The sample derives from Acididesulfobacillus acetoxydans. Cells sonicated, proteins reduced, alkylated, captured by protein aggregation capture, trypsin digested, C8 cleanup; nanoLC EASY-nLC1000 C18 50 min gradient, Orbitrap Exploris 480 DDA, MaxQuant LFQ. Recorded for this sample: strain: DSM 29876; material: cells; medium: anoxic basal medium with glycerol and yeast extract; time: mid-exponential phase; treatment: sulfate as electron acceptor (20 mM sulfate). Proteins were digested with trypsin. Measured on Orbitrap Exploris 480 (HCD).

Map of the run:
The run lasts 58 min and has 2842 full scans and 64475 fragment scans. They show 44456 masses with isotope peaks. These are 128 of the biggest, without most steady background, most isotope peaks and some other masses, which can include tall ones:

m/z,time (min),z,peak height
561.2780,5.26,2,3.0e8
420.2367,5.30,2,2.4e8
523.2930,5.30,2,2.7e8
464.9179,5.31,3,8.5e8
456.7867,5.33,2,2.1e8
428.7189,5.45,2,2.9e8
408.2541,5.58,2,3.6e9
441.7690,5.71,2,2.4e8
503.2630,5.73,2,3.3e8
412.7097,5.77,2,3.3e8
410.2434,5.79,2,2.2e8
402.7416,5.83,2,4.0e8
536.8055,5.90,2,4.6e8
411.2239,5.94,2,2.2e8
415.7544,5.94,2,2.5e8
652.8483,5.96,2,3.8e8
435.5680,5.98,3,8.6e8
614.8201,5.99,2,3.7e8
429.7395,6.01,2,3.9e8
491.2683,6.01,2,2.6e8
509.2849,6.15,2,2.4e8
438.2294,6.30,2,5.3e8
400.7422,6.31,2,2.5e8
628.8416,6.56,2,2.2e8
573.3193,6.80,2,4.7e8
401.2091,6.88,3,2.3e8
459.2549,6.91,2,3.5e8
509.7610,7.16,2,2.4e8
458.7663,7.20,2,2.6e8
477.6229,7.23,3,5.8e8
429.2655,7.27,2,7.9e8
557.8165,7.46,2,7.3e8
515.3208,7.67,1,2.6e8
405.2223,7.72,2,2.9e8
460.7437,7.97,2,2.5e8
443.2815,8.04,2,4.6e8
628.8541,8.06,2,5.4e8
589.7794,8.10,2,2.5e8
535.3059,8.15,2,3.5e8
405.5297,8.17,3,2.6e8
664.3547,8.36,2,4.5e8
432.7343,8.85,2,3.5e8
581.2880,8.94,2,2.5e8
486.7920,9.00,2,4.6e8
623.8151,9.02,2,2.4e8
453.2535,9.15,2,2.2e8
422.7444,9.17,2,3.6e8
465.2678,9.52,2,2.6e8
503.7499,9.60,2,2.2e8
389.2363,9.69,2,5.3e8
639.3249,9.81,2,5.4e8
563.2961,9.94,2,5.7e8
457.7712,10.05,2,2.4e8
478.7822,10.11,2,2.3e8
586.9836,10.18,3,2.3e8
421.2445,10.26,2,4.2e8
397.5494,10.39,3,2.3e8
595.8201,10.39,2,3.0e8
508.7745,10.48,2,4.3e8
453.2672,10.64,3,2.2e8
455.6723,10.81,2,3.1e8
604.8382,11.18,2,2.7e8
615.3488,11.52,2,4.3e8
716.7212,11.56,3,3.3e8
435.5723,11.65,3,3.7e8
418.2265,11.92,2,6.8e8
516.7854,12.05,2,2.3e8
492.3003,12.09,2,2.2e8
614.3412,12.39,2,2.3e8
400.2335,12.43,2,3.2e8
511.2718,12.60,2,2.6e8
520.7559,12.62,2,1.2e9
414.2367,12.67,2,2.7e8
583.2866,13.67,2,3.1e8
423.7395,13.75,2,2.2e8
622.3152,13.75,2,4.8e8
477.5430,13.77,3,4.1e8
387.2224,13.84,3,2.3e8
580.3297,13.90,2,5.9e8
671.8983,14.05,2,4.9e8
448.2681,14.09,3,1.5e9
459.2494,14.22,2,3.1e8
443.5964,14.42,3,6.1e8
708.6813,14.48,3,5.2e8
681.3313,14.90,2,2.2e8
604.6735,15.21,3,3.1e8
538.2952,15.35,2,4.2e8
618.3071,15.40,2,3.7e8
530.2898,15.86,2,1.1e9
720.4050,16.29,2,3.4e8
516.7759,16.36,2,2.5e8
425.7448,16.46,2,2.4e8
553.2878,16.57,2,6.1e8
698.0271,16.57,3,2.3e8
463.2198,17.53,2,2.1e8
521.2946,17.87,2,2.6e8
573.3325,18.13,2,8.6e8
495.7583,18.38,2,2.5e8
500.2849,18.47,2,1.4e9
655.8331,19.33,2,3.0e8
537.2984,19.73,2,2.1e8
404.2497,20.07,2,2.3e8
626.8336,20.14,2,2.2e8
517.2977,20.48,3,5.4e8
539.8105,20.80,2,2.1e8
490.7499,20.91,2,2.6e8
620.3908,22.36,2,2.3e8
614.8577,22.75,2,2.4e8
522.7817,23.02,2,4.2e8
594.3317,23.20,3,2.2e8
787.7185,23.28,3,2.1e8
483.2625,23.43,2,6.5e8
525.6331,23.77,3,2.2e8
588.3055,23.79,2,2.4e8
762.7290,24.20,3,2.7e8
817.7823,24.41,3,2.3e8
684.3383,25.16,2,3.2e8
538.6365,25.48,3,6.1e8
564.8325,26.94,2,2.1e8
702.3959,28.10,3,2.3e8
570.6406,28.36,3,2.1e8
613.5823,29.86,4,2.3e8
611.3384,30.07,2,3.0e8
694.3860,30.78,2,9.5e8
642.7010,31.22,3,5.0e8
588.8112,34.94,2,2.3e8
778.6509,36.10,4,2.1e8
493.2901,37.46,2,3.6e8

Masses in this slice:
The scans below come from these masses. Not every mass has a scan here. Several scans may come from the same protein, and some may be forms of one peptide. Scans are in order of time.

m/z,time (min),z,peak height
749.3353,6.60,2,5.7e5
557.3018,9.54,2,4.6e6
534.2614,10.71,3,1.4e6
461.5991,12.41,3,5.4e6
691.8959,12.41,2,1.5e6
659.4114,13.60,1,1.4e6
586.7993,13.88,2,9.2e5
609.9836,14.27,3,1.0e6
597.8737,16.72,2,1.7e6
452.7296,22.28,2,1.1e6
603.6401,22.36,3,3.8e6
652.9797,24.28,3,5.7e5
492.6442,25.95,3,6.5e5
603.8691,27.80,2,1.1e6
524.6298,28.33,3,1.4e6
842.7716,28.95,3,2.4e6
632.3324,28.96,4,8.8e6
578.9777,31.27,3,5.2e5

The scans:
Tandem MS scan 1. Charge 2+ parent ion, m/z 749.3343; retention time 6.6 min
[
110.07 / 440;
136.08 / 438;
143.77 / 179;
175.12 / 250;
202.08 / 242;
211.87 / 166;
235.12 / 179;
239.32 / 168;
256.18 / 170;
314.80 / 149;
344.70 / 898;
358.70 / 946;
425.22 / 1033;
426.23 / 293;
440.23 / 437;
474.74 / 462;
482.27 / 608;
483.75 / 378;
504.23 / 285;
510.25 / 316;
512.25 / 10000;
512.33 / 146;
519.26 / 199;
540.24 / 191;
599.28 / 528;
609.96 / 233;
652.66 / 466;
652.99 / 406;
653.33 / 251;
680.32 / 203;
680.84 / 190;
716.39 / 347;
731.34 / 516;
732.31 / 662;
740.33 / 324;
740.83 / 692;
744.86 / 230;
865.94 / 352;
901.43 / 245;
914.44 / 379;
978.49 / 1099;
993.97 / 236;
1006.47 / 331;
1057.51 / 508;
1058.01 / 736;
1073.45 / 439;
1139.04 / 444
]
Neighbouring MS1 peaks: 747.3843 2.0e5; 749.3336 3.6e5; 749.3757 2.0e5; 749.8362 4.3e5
Top candidate: NSGTDPRETDSYR
Confidence: 0.90
Source protein: Gcn5-related N-acetyltransferase (GNAT) domain protein (DEACI_0620, A0A8S0XW00)
Fragment ions: 175.12 -> y1, 425.22 -> y3, 540.24 -> y4, 512.25 -> y8^2+, 202.08 -> b2, 1073.45 -> b10, 1006.47 -> y8-NH3, 740.33 -> prec-H2O^2+, 740.83 -> prec-NH3^2+, 599.28 -> PRETD internal, 136.08 -> imm Y

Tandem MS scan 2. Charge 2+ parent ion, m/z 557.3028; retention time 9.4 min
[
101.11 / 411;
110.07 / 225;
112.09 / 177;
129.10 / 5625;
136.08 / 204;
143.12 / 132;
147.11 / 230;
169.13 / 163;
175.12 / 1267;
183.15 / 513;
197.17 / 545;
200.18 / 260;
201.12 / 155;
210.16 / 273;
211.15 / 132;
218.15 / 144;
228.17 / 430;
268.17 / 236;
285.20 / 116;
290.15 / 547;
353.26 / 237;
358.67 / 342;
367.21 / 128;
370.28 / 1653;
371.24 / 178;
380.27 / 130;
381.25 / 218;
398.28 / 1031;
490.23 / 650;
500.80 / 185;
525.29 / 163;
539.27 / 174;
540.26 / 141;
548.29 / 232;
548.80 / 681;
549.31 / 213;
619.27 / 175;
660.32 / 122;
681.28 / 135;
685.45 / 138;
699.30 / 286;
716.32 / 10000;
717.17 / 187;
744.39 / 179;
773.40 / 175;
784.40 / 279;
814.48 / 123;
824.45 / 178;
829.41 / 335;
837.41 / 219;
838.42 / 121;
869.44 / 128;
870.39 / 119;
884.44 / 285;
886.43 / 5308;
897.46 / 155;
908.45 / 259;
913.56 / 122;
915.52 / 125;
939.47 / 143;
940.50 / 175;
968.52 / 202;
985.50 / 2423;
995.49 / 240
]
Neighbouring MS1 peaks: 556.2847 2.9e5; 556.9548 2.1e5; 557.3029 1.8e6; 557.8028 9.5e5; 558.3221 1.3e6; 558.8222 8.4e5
Top candidate: KVGIPEAEDR
Confidence: 0.99
Source protein: ABC transporter (DEACI_2836, A0A8S0VXQ4)
Fragment ions: 175.12 -> y1, 290.15 -> y2, 490.23 -> y4, 619.27 -> y5, 716.32 -> y6, 358.67 -> y6^2+, 829.41 -> y7, 886.43 -> y8, 985.50 -> y9, 228.17 -> b2, 285.20 -> b3, 398.28 -> b4, 824.45 -> b8, 699.30 -> y6-NH3, 210.16 -> b2-H2O, 211.15 -> b2-NH3, 268.17 -> b3-NH3, 380.27 -> b4-H2O, 381.25 -> b4-NH3, 101.11 -> a1, 200.18 -> a2, 370.28 -> a4, 112.09 -> imm R-NH3

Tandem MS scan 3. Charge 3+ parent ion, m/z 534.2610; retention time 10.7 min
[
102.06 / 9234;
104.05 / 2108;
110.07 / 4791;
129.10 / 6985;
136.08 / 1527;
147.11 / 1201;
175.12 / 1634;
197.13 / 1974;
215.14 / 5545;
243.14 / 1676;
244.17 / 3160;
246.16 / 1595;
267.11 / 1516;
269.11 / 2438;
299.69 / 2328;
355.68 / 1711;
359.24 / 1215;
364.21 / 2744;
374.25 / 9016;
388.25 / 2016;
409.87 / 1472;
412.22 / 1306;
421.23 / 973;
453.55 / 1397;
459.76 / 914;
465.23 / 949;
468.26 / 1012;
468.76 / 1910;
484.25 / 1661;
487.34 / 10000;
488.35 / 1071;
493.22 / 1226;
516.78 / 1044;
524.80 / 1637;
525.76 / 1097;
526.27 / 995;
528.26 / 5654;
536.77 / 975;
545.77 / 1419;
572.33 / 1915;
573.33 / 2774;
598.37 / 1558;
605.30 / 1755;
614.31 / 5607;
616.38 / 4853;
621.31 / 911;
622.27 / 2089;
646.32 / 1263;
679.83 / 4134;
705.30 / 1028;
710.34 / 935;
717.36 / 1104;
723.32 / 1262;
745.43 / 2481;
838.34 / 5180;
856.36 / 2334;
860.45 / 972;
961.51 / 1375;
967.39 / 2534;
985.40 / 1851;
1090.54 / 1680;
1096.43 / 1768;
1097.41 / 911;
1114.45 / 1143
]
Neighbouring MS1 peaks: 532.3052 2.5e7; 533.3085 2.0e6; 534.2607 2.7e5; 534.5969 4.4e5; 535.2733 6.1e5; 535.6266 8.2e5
Top candidate: ELMHETDEEIARK
Confidence: 0.99
Source protein: Triosephosphate isomerase (tpiA, A0A8S0WVL2)
Fragment ions: 147.11 -> y1, 374.25 -> y3, 487.34 -> y4, 244.17 -> y4^2+, 616.38 -> y5, 745.43 -> y6, 860.45 -> y7, 961.51 -> y8, 1090.54 -> y9, 545.77 -> y9^2+, 614.31 -> y10^2+, 409.87 -> y10^3+, 679.83 -> y11^2+, 453.55 -> y11^3+, 243.14 -> b2, 856.36 -> b7, 985.40 -> b8, 1114.45 -> b9, 129.10 -> y1-H2O, 598.37 -> y5-H2O, 299.69 -> y5-H2O^2+, 364.21 -> y6-H2O^2+, 536.77 -> y9-H2O^2+, 605.30 -> y10-H2O^2+, 493.22 -> b4-H2O, 622.27 -> b5-H2O, 723.32 -> b6-H2O, 838.34 -> b7-H2O, 967.39 -> b8-H2O, 1096.43 -> b9-H2O, 102.06 -> a1, 215.14 -> a2, 528.26 -> prec-H2O^3+, 267.11 -> HE internal, 269.11 -> MH internal, 104.05 -> imm M, 110.07 -> imm H

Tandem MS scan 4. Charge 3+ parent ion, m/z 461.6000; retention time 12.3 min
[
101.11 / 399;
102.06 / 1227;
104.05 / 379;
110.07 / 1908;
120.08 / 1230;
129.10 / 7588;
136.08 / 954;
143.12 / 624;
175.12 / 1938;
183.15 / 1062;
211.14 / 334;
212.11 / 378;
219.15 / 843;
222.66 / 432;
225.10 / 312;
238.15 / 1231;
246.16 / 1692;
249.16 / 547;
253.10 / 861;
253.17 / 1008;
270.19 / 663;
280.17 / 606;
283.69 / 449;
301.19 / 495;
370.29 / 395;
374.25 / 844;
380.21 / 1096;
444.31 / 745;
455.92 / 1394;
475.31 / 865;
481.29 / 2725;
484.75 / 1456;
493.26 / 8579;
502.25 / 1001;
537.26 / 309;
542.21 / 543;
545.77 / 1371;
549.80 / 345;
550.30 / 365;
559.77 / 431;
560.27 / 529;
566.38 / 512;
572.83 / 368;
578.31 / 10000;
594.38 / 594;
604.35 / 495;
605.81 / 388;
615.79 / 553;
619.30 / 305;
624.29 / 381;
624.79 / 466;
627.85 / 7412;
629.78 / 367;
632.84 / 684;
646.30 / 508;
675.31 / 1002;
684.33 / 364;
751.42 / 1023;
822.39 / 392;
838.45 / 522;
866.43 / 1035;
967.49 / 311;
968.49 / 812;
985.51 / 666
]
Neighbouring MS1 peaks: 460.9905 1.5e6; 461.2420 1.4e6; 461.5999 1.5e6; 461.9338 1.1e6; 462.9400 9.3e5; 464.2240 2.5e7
Against scan 2, this peptide measures about 269.19 Da heavier. Shared peaks include scan 2's y1. Shifted by that mass, divided by the ion's charge: scan 2's y6 to 985.51 (y8 here), y6^2+ to 493.26 (y8^2+ here).
Top candidate: KVGIPEAEDRIR
Confidence: 0.99
Source protein: ABC transporter (DEACI_2836, A0A8S0VXQ4)
Fragment ions: 175.12 -> y1, 444.31 -> y3, 222.66 -> y3^2+, 280.17 -> y4^2+, 380.21 -> y6^2+, 985.51 -> y8, 493.26 -> y8^2+, 549.80 -> y9^2+, 578.31 -> y10^2+, 627.85 -> y11^2+, 967.49 -> y8-H2O, 968.49 -> y8-NH3, 484.75 -> y8-NH3^2+, 211.14 -> b2-NH3, 101.11 -> a1, 455.92 -> prec-NH3^3+, 542.21 -> PEAED internal, 102.06 -> imm E, 550.30 -> y9^2+ isotope
Likely also present: LRPNIEDHDFETKAR (4+), giving 246.16 -> y2, 270.19 -> b2, 374.25 -> y3, 481.29 -> b4, 594.38 -> b5, 604.35 -> y5, 751.42 -> y6, 838.45 -> b7

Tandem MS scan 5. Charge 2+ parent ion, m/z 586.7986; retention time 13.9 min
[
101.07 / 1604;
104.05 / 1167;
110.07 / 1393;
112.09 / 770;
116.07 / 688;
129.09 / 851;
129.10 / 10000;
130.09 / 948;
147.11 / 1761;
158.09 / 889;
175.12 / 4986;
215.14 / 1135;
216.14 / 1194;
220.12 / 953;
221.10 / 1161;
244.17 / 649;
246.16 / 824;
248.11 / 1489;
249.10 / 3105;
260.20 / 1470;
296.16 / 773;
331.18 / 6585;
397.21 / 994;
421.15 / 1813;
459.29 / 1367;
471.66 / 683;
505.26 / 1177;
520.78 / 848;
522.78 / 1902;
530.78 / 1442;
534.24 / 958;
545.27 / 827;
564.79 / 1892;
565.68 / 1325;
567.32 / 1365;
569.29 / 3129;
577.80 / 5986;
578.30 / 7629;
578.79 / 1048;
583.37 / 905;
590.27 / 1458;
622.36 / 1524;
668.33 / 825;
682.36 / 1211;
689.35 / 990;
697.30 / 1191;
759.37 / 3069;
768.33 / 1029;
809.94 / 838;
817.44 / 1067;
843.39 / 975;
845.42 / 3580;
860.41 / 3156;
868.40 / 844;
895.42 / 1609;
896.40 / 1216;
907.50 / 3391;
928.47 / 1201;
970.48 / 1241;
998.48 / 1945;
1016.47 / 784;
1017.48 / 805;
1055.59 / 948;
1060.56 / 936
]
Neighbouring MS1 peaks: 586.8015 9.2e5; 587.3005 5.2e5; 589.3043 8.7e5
Top candidate: (-17.03)-QAITDRMQAR
Confidence: 0.99
Source protein: DUF2680 domain-containing protein (DEACI_1473, A0A8S0WG29)
Fragment ions: 175.12 -> y1, 246.16 -> y2, 505.26 -> y4, 331.18 -> y5^2+, 296.16 -> b3, 397.21 -> b4, 668.33 -> b6, 998.48 -> b9, 158.09 -> y1-NH3, 759.37 -> y6-NH3, 860.41 -> y7-NH3, 101.07 -> imm Q, 104.05 -> imm M, 112.09 -> imm R-NH3

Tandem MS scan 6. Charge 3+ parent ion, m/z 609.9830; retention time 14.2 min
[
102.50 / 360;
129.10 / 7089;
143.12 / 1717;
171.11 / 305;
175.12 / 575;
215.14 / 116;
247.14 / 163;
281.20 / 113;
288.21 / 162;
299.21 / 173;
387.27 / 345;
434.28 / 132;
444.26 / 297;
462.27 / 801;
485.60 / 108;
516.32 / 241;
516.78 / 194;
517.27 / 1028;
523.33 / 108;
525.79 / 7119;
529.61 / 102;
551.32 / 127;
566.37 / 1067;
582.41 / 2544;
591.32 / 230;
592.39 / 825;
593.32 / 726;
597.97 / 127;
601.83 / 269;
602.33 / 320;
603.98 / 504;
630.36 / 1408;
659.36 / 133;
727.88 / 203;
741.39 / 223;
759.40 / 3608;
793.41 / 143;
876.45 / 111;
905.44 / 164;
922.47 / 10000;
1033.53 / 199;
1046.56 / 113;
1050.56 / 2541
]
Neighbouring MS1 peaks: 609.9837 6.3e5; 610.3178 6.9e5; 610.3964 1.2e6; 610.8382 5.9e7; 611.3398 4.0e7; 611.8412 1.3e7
Relative to scan 3, the neutral mass is about 227.17 Da heavier. Shifted by that mass, divided by the ion's charge: scan 3's y9^2+ to 659.36 (y11^2+ here), y10^2+ to 727.88 (y12^2+ here), y11^2+ to 793.41 (y13^2+ here).
Top candidate: ELMHETDEEIARKVK
Confidence: 0.60
Other candidates: something else (0.40)
Source protein: Triosephosphate isomerase (tpiA, A0A8S0WVL2), if the peptide is right
Fragment ions: 659.36 -> y11^2+, 727.88 -> y12^2+, 793.41 -> y13^2+, 129.10 -> y1-H2O, 215.14 -> a2, 603.98 -> prec-H2O^3+
Likely also present: GIKYENEVIR (2+), giving 171.11 -> b2, 175.12 -> y1, 288.21 -> y2, 299.21 -> b3, 462.27 -> b4, 516.32 -> y4, 591.32 -> b5, 630.36 -> y5, 759.40 -> y6, 922.47 -> y7, 1046.56 -> b9, 1050.56 -> y8

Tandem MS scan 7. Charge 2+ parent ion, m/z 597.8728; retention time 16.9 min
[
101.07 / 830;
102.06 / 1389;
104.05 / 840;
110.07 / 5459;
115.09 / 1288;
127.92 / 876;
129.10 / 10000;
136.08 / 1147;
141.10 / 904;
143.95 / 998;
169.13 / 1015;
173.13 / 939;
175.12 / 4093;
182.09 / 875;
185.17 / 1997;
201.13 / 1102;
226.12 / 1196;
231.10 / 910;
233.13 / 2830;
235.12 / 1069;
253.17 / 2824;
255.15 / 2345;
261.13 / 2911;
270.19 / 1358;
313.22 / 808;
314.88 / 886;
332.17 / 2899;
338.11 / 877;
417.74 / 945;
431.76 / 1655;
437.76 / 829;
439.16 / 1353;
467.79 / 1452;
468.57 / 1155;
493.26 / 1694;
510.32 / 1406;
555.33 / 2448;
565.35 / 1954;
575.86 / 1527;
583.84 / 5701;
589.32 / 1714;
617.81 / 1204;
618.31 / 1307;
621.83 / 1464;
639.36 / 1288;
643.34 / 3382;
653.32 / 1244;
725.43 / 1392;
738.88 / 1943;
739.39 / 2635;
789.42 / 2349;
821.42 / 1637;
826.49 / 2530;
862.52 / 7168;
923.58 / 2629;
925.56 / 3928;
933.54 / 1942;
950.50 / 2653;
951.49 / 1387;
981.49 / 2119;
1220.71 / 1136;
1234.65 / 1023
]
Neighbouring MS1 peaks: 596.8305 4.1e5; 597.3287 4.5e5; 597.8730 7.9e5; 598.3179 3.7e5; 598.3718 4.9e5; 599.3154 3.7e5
Top candidate: IRVTGIPVSPR
Confidence: 0.99
Source protein: Lactose synthase/undecaprenyldiphospho-muramoylpentapeptide beta-N-acetylglucosaminyltransferase (DEACI_0080, A0A8S0W1K8)
Fragment ions: 175.12 -> y1, 555.33 -> y5, 725.43 -> y7, 826.49 -> y8, 925.56 -> y9, 270.19 -> b2, 923.58 -> b9, 255.15 -> y2-NH3, 253.17 -> b2-NH3, 510.32 -> b5-NH3

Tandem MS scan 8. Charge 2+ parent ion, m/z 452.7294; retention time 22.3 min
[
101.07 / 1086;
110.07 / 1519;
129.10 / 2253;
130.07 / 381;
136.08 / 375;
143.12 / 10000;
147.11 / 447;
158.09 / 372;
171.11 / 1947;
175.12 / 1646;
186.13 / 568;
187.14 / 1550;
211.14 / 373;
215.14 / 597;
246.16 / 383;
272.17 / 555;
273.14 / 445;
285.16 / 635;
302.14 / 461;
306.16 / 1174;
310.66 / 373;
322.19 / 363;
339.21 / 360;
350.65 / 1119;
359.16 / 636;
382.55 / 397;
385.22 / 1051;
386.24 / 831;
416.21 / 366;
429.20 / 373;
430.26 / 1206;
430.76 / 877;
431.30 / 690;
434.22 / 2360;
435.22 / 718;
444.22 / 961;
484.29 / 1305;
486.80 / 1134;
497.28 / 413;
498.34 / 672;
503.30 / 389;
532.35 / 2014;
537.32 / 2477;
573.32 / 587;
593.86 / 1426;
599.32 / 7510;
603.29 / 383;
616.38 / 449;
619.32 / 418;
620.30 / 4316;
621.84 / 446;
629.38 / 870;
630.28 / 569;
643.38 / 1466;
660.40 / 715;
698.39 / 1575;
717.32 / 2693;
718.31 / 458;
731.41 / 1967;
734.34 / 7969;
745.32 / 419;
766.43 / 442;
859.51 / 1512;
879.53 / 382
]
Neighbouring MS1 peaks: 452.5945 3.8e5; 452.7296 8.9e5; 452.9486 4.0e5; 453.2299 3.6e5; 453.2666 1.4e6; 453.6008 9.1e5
Top candidate: GLNWQMR
Confidence: 0.80
Other candidates: something else (0.20)
Source protein: Nucleotidyltransferase family protein (DEACI_1274, A0A8S0WWZ5), if the peptide is right
Fragment ions: 175.12 -> y1, 306.16 -> y2, 434.22 -> y3, 620.30 -> y4, 310.66 -> y4^2+, 734.34 -> y5, 171.11 -> b2, 285.16 -> b3, 158.09 -> y1-NH3, 416.21 -> y3-H2O, 302.14 -> y4-NH3^2+, 717.32 -> y5-NH3, 359.16 -> y5-NH3^2+, 143.12 -> a2, 444.22 -> prec-NH3^2+, 101.07 -> imm Q
Likely also present: RIDVDVQTGKVK (3+), giving 147.11 -> y1, 385.22 -> b3, 431.30 -> y4, 484.29 -> b4, 532.35 -> y5, 599.32 -> b5, 660.40 -> y6, 698.39 -> b6

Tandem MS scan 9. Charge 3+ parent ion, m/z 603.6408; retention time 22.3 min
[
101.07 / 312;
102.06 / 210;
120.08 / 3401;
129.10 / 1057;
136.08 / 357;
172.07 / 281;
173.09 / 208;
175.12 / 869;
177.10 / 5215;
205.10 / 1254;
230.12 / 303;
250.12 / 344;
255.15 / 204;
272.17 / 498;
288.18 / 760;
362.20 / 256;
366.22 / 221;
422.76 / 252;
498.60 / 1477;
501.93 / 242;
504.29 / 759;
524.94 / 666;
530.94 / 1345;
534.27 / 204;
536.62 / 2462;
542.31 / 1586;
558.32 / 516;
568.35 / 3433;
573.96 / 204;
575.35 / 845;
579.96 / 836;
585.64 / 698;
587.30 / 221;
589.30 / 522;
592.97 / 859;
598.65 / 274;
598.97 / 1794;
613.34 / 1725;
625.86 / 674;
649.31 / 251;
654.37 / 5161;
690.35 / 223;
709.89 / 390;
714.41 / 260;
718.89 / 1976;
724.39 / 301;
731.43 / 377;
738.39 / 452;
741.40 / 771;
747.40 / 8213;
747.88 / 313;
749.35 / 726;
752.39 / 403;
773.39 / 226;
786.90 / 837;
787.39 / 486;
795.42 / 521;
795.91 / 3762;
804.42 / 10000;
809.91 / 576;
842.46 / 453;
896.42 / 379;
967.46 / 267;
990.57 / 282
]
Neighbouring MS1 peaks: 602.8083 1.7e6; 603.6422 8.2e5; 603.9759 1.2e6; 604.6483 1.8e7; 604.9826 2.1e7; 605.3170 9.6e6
Top candidate: NYKDLDFATQAGNVPR
Confidence: 0.99
Source protein: Nucleotidyltransferase family protein (DEACI_1274, A0A8S0WWZ5)
Fragment ions: 175.12 -> y1, 272.17 -> y2, 542.31 -> y5, 613.34 -> y6, 741.40 -> y7, 842.46 -> y8, 749.35 -> b6, 896.42 -> b7, 967.46 -> b8, 255.15 -> y2-NH3, 250.12 -> a2, 101.07 -> imm Q, 120.08 -> imm F, 136.08 -> imm Y

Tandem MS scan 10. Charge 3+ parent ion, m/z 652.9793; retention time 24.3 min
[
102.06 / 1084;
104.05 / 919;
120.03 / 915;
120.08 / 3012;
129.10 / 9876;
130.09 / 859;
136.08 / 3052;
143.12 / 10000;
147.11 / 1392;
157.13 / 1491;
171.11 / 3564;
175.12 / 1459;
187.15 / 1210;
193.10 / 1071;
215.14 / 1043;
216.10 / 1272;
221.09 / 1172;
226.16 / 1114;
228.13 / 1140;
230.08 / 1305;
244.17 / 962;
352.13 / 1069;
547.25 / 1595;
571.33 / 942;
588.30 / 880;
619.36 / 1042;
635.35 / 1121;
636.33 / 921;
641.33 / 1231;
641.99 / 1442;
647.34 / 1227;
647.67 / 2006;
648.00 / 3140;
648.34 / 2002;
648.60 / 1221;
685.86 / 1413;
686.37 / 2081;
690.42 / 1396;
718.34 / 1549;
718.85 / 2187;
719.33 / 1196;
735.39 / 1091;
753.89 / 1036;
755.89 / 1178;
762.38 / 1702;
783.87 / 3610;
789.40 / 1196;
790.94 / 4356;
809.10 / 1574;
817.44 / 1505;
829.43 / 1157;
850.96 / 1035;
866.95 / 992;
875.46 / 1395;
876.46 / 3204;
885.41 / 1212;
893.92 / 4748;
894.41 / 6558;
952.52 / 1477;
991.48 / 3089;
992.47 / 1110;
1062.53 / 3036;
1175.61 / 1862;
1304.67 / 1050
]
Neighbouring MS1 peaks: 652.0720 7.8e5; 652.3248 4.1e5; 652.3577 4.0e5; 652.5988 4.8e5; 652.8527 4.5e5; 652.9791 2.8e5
Top candidate: AVGYMMELADEQTSRQK
Confidence: 0.99
Source protein: Lactose synthase/undecaprenyldiphospho-muramoylpentapeptide beta-N-acetylglucosaminyltransferase (DEACI_0080, A0A8S0W1K8)
Fragment ions: 147.11 -> y1, 619.36 -> y5, 876.46 -> y7, 991.48 -> y8, 1062.53 -> y9, 1175.61 -> y10, 588.30 -> y10^2+, 1304.67 -> y11, 718.34 -> y12^2+, 783.87 -> y13^2+, 893.92 -> y15^2+, 171.11 -> b2, 228.13 -> b3, 129.10 -> y1-H2O, 130.09 -> y1-NH3, 885.41 -> y15-NH3^2+, 143.12 -> a2, 352.13 -> GYM internal, 102.06 -> imm E, 104.05 -> imm M, 136.08 -> imm Y, 718.85 -> y12^2+ isotope, 894.41 -> y15^2+ isotope

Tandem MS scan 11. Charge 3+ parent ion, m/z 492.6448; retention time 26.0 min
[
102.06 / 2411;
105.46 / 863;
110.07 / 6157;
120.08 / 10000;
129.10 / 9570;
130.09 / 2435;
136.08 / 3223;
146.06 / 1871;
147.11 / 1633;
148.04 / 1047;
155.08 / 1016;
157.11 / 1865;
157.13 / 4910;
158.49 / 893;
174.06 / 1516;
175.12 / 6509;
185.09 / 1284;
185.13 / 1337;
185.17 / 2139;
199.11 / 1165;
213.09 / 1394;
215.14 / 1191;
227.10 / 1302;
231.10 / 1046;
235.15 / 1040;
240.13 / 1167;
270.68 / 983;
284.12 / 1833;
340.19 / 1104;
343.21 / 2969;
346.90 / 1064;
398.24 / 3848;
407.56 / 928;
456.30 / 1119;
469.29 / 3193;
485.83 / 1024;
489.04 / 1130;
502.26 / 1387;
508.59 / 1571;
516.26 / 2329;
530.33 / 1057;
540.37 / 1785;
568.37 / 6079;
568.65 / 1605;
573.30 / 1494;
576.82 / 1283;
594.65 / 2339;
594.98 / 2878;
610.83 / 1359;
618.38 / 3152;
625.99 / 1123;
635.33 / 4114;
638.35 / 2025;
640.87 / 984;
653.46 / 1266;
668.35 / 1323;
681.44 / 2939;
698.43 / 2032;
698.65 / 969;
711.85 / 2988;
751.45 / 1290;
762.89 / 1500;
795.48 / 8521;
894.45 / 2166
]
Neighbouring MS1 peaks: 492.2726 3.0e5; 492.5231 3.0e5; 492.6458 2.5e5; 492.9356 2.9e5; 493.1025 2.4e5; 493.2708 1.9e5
Top candidate: LRAQVLPELIPAR
Confidence: 0.99
Source protein: tRNA(Ile)-lysidine synthase (tilS, A0A8S0W1U3)
Fragment ions: 175.12 -> y1, 343.21 -> y3, 456.30 -> y4, 698.43 -> y6, 795.48 -> y7, 398.24 -> y7^2+, 469.29 -> b4, 235.15 -> b4^2+, 568.37 -> b5, 681.44 -> b6, 157.11 -> y1-H2O, 540.37 -> a5, 340.19 -> LPE internal, 102.06 -> imm E

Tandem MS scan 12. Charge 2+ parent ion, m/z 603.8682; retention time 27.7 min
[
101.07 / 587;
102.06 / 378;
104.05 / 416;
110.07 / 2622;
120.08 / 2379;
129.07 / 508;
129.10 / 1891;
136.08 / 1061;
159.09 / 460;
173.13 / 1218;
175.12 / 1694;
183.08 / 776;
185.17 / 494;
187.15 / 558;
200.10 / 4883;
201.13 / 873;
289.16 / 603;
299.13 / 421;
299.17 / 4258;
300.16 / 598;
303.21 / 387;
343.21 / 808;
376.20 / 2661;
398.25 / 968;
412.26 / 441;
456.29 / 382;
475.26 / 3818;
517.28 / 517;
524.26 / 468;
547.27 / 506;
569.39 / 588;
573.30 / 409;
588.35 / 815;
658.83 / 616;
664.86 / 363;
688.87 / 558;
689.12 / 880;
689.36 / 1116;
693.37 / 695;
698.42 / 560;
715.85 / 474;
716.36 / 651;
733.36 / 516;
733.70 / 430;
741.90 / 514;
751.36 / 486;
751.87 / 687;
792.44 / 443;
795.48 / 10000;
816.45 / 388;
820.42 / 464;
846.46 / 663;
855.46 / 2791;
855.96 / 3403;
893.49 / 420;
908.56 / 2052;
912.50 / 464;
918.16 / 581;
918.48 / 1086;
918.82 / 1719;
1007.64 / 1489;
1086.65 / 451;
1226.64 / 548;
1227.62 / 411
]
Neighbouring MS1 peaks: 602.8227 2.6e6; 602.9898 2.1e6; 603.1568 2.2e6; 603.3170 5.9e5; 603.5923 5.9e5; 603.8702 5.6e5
Relative to scan 11, the neutral mass is about 269.19 Da lighter. Recurring here: that scan's y1, y3, y4, y6, y7 and y7^2+. Moved by the same mass: that scan's b4 to 200.10 (b2 here), b5 to 299.17 (b3 here), b6 to 412.26 (b4 here).
Top candidate: AQVLPELIPAR
Confidence: 0.99
Source protein: tRNA(Ile)-lysidine synthase (tilS, A0A8S0W1U3)
Fragment ions: 175.12 -> y1, 343.21 -> y3, 456.29 -> y4, 569.39 -> y5, 698.42 -> y6, 795.48 -> y7, 398.25 -> y7^2+, 908.56 -> y8, 1007.64 -> y9, 200.10 -> b2, 299.17 -> b3, 412.26 -> b4, 183.08 -> b2-NH3, 101.07 -> imm Q, 102.06 -> imm E

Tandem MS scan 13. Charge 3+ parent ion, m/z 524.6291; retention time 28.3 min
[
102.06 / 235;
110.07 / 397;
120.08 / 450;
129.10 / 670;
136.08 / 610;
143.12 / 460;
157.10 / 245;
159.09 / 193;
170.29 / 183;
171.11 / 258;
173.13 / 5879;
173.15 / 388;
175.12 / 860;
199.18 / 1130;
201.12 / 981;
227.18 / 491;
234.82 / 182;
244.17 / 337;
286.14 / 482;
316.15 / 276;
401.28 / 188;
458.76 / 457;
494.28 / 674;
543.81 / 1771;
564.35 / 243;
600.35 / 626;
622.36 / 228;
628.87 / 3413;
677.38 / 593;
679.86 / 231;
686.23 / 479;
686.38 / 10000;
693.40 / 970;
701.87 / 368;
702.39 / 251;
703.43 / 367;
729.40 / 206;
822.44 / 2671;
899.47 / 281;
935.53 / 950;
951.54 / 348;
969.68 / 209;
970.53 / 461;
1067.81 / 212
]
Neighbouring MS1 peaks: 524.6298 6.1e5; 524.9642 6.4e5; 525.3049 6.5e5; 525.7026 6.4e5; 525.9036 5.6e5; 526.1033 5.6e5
Top candidate: SLDGLVAGARNPFVR
Confidence: 0.99
Source protein: Lactose synthase/undecaprenyldiphospho-muramoylpentapeptide beta-N-acetylglucosaminyltransferase (DEACI_0080, A0A8S0W1K8)
Fragment ions: 175.12 -> y1, 458.76 -> y8^2+, 494.28 -> y9^2+, 543.81 -> y10^2+, 600.35 -> y11^2+, 628.87 -> y12^2+, 686.38 -> y13^2+, 201.12 -> b2, 316.15 -> b3, 970.53 -> y9-NH3, 677.38 -> y13-H2O^2+, 173.13 -> a2, 143.12 -> GL-CO internal, 171.11 -> GL internal, 286.14 -> LDG internal, 120.08 -> imm F

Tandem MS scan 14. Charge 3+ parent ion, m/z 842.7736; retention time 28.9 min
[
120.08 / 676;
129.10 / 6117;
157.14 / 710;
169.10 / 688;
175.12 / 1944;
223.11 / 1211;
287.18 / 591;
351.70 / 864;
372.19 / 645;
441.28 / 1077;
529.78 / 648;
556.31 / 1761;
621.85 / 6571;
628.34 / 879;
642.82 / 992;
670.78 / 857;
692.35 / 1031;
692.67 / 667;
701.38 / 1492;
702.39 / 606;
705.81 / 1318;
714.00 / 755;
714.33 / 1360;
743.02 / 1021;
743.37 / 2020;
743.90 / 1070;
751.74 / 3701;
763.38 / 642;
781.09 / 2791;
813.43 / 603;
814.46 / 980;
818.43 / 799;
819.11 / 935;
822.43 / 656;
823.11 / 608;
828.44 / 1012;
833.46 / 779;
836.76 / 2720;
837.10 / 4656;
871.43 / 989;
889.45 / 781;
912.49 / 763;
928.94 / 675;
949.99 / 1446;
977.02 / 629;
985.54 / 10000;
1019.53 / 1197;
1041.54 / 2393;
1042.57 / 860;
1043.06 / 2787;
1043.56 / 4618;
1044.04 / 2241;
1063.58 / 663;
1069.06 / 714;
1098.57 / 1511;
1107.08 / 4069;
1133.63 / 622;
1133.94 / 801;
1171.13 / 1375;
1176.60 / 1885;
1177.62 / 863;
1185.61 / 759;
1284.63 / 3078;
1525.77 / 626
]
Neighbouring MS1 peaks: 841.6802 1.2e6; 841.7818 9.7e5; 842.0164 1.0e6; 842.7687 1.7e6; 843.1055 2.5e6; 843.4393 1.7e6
Top candidate: ASDVVRGQVEQDLAGLGEEELRR
Confidence: 0.90
Source protein: Triosephosphate isomerase (tpiA, A0A8S0WVL2)
Fragment ions: 175.12 -> y1, 287.18 -> y4^2+, 702.39 -> y5, 351.70 -> y5^2+, 529.78 -> y9^2+, 621.85 -> y11^2+, 949.99 -> y17^2+, 751.74 -> y20^3+, 628.34 -> b6, 813.43 -> b8, 912.49 -> b9, 1041.54 -> b10, 1284.63 -> b12, 642.82 -> b12^2+, 1525.77 -> b15, 763.38 -> b15^2+, 1176.60 -> b22^2+, 556.31 -> y4-NH3, 871.43 -> y7-NH3, 1019.53 -> y18-NH3^2+, 1069.06 -> y19-NH3^2+, 836.76 -> prec-H2O^3+, 837.10 -> prec-NH3^3+

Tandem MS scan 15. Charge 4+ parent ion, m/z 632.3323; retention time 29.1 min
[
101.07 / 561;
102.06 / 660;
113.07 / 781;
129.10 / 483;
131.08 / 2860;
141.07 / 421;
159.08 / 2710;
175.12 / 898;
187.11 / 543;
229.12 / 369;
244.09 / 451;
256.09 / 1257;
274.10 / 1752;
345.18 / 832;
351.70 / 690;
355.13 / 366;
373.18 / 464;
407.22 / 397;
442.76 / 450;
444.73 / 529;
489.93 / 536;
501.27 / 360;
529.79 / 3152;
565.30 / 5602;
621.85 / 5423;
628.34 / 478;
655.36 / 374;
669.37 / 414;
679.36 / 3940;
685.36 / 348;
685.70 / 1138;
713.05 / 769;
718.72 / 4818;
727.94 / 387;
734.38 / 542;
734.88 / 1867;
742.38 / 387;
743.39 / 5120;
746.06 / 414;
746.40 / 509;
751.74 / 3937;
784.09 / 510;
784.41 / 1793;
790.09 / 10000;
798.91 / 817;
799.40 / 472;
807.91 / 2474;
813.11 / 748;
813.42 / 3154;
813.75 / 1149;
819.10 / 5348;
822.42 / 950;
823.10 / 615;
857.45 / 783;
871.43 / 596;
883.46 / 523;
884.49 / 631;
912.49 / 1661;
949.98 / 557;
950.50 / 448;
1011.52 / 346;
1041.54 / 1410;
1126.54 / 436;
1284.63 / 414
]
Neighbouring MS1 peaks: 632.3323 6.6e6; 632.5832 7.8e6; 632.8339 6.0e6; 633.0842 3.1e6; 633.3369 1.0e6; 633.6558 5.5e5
The same neutral mass as scan 14, in a different charge state and at about the same time. The peaks in common include that scan's b10, b12, y1, y5^2+, y9^2+, y11^2+, y17^2+ and y20^3+.
Top candidate: ASDVVRGQVEQDLAGLGEEELRR
Confidence: 0.99
Source protein: Triosephosphate isomerase (tpiA, A0A8S0WVL2)
Fragment ions: 175.12 -> y1, 351.70 -> y5^2+, 444.73 -> y7^2+, 501.27 -> y8^2+, 529.79 -> y9^2+, 565.30 -> y10^2+, 621.85 -> y11^2+, 679.36 -> y12^2+, 743.39 -> y13^2+, 807.91 -> y14^2+, 857.45 -> y15^2+, 949.98 -> y17^2+, 685.70 -> y18^3+, 718.72 -> y19^3+, 751.74 -> y20^3+, 790.09 -> y21^3+, 819.10 -> y22^3+, 159.08 -> b2, 274.10 -> b3, 628.34 -> b6, 685.36 -> b7, 813.42 -> b8, 407.22 -> b8^2+, 912.49 -> b9, 1041.54 -> b10, 1284.63 -> b12, 734.88 -> b14^2+, 871.43 -> y7-NH3, 734.38 -> y13-H2O^2+, 798.91 -> y14-H2O^2+, 799.40 -> y14-NH3^2+, 141.07 -> b2-H2O, 256.09 -> b3-H2O, 131.08 -> a2, 229.12 -> VE internal, 244.09 -> QD internal, 101.07 -> imm Q, 102.06 -> imm E

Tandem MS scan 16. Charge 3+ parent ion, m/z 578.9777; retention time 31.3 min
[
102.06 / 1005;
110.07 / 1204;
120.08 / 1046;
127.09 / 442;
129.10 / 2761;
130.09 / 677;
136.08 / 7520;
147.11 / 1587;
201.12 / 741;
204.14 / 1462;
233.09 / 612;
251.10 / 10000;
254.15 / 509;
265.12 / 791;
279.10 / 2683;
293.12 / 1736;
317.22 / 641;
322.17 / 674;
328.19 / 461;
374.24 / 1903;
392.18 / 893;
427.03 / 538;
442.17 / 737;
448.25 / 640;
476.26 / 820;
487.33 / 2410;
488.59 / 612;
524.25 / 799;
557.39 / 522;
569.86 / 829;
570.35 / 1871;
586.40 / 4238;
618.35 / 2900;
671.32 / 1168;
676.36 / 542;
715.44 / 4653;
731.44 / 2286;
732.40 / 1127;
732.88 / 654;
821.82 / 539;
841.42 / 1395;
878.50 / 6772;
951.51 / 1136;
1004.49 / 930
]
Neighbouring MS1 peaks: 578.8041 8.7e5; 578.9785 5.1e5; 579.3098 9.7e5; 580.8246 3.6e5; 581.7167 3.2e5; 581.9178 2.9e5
Top candidate: ATVHDFLGYLDKVEK
Confidence: 0.99
Source protein: Amino acid permease protein (DEACI_1388, A0A8S0X4T0)
Fragment ions: 147.11 -> y1, 618.35 -> y5, 731.44 -> y6, 951.51 -> y8, 476.26 -> y8^2+, 488.59 -> y12^3+, 524.25 -> b5, 671.32 -> b6, 841.42 -> b8, 1004.49 -> b9, 129.10 -> y1-H2O, 130.09 -> y1-NH3, 254.15 -> b3-H2O, 102.06 -> imm E, 110.07 -> imm H, 120.08 -> imm F, 136.08 -> imm Y
Likely also present: DYYEVLGLGK (2+), giving 204.14 -> y2, 279.10 -> b2, 317.22 -> y3, 374.24 -> y4, 442.17 -> b3, 487.33 -> y5, 586.40 -> y6, 715.44 -> y7, 878.50 -> y8

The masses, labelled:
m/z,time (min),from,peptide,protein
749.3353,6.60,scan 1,NSGTDPRETDSYR,Gcn5-related N-acetyltransferase (GNAT) domain protein (A0A8S0XW00)
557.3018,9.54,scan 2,KVGIPEAEDR,ABC transporter (A0A8S0VXQ4)
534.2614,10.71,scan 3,ELMHETDEEIARK,tpiA
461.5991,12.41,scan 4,KVGIPEAEDRIR,ABC transporter (A0A8S0VXQ4)
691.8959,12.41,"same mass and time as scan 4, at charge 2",KVGIPEAEDRIR,ABC transporter (A0A8S0VXQ4)
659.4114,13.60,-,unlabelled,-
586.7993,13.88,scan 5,(-17.03)-QAITDRMQAR,DUF2680 domain-containing protein (A0A8S0WG29)
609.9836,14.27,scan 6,ELMHETDEEIARKVK (uncertain),"tpiA, if the peptide is right"
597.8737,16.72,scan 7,IRVTGIPVSPR,Lactose synthase/undecaprenyldiphospho-muramoylpentapeptide beta-N-acetylglucosaminyltransferase (A0A8S0W1K8)
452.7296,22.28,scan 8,GLNWQMR (uncertain),"Nucleotidyltransferase family protein (A0A8S0WWZ5), if the peptide is right"
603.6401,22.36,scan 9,NYKDLDFATQAGNVPR,Nucleotidyltransferase family protein (A0A8S0WWZ5)
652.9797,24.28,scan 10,AVGYMMELADEQTSRQK,Lactose synthase/undecaprenyldiphospho-muramoylpentapeptide beta-N-acetylglucosaminyltransferase (A0A8S0W1K8)
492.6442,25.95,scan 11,LRAQVLPELIPAR,tilS
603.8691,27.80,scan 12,AQVLPELIPAR,tilS
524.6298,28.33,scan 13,SLDGLVAGARNPFVR,Lactose synthase/undecaprenyldiphospho-muramoylpentapeptide beta-N-acetylglucosaminyltransferase (A0A8S0W1K8)
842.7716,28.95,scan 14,ASDVVRGQVEQDLAGLGEEELRR,tpiA
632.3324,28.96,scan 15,ASDVVRGQVEQDLAGLGEEELRR,tpiA
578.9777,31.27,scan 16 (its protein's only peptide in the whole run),ATVHDFLGYLDKVEK,Amino acid permease protein (A0A8S0X4T0) (rests on one peptide)

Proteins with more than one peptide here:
- Scans 2 and 4: 2 peptides of ABC transporter (DEACI_2836, A0A8S0VXQ4). These scans cover residues 139-150 of its 323 residues.
- Scans 3, 14 and 15: 2 peptides of Triosephosphate isomerase (tpiA, A0A8S0WVL2). These scans cover residues 102-114 and 141-163 of its 251 residues. Scan 6 may belong here too.
- Scans 7, 10 and 13: 3 peptides of Lactose synthase/undecaprenyldiphospho-muramoylpentapeptide beta-N-acetylglucosaminyltransferase (DEACI_0080, A0A8S0W1K8). These scans cover residues 175-185, 250-264 and 365-381 of its 383 residues.
- Scans 11 and 12: 2 peptides of tRNA(Ile)-lysidine synthase (tilS, A0A8S0W1U3). These scans cover residues 5-17 of its 494 residues.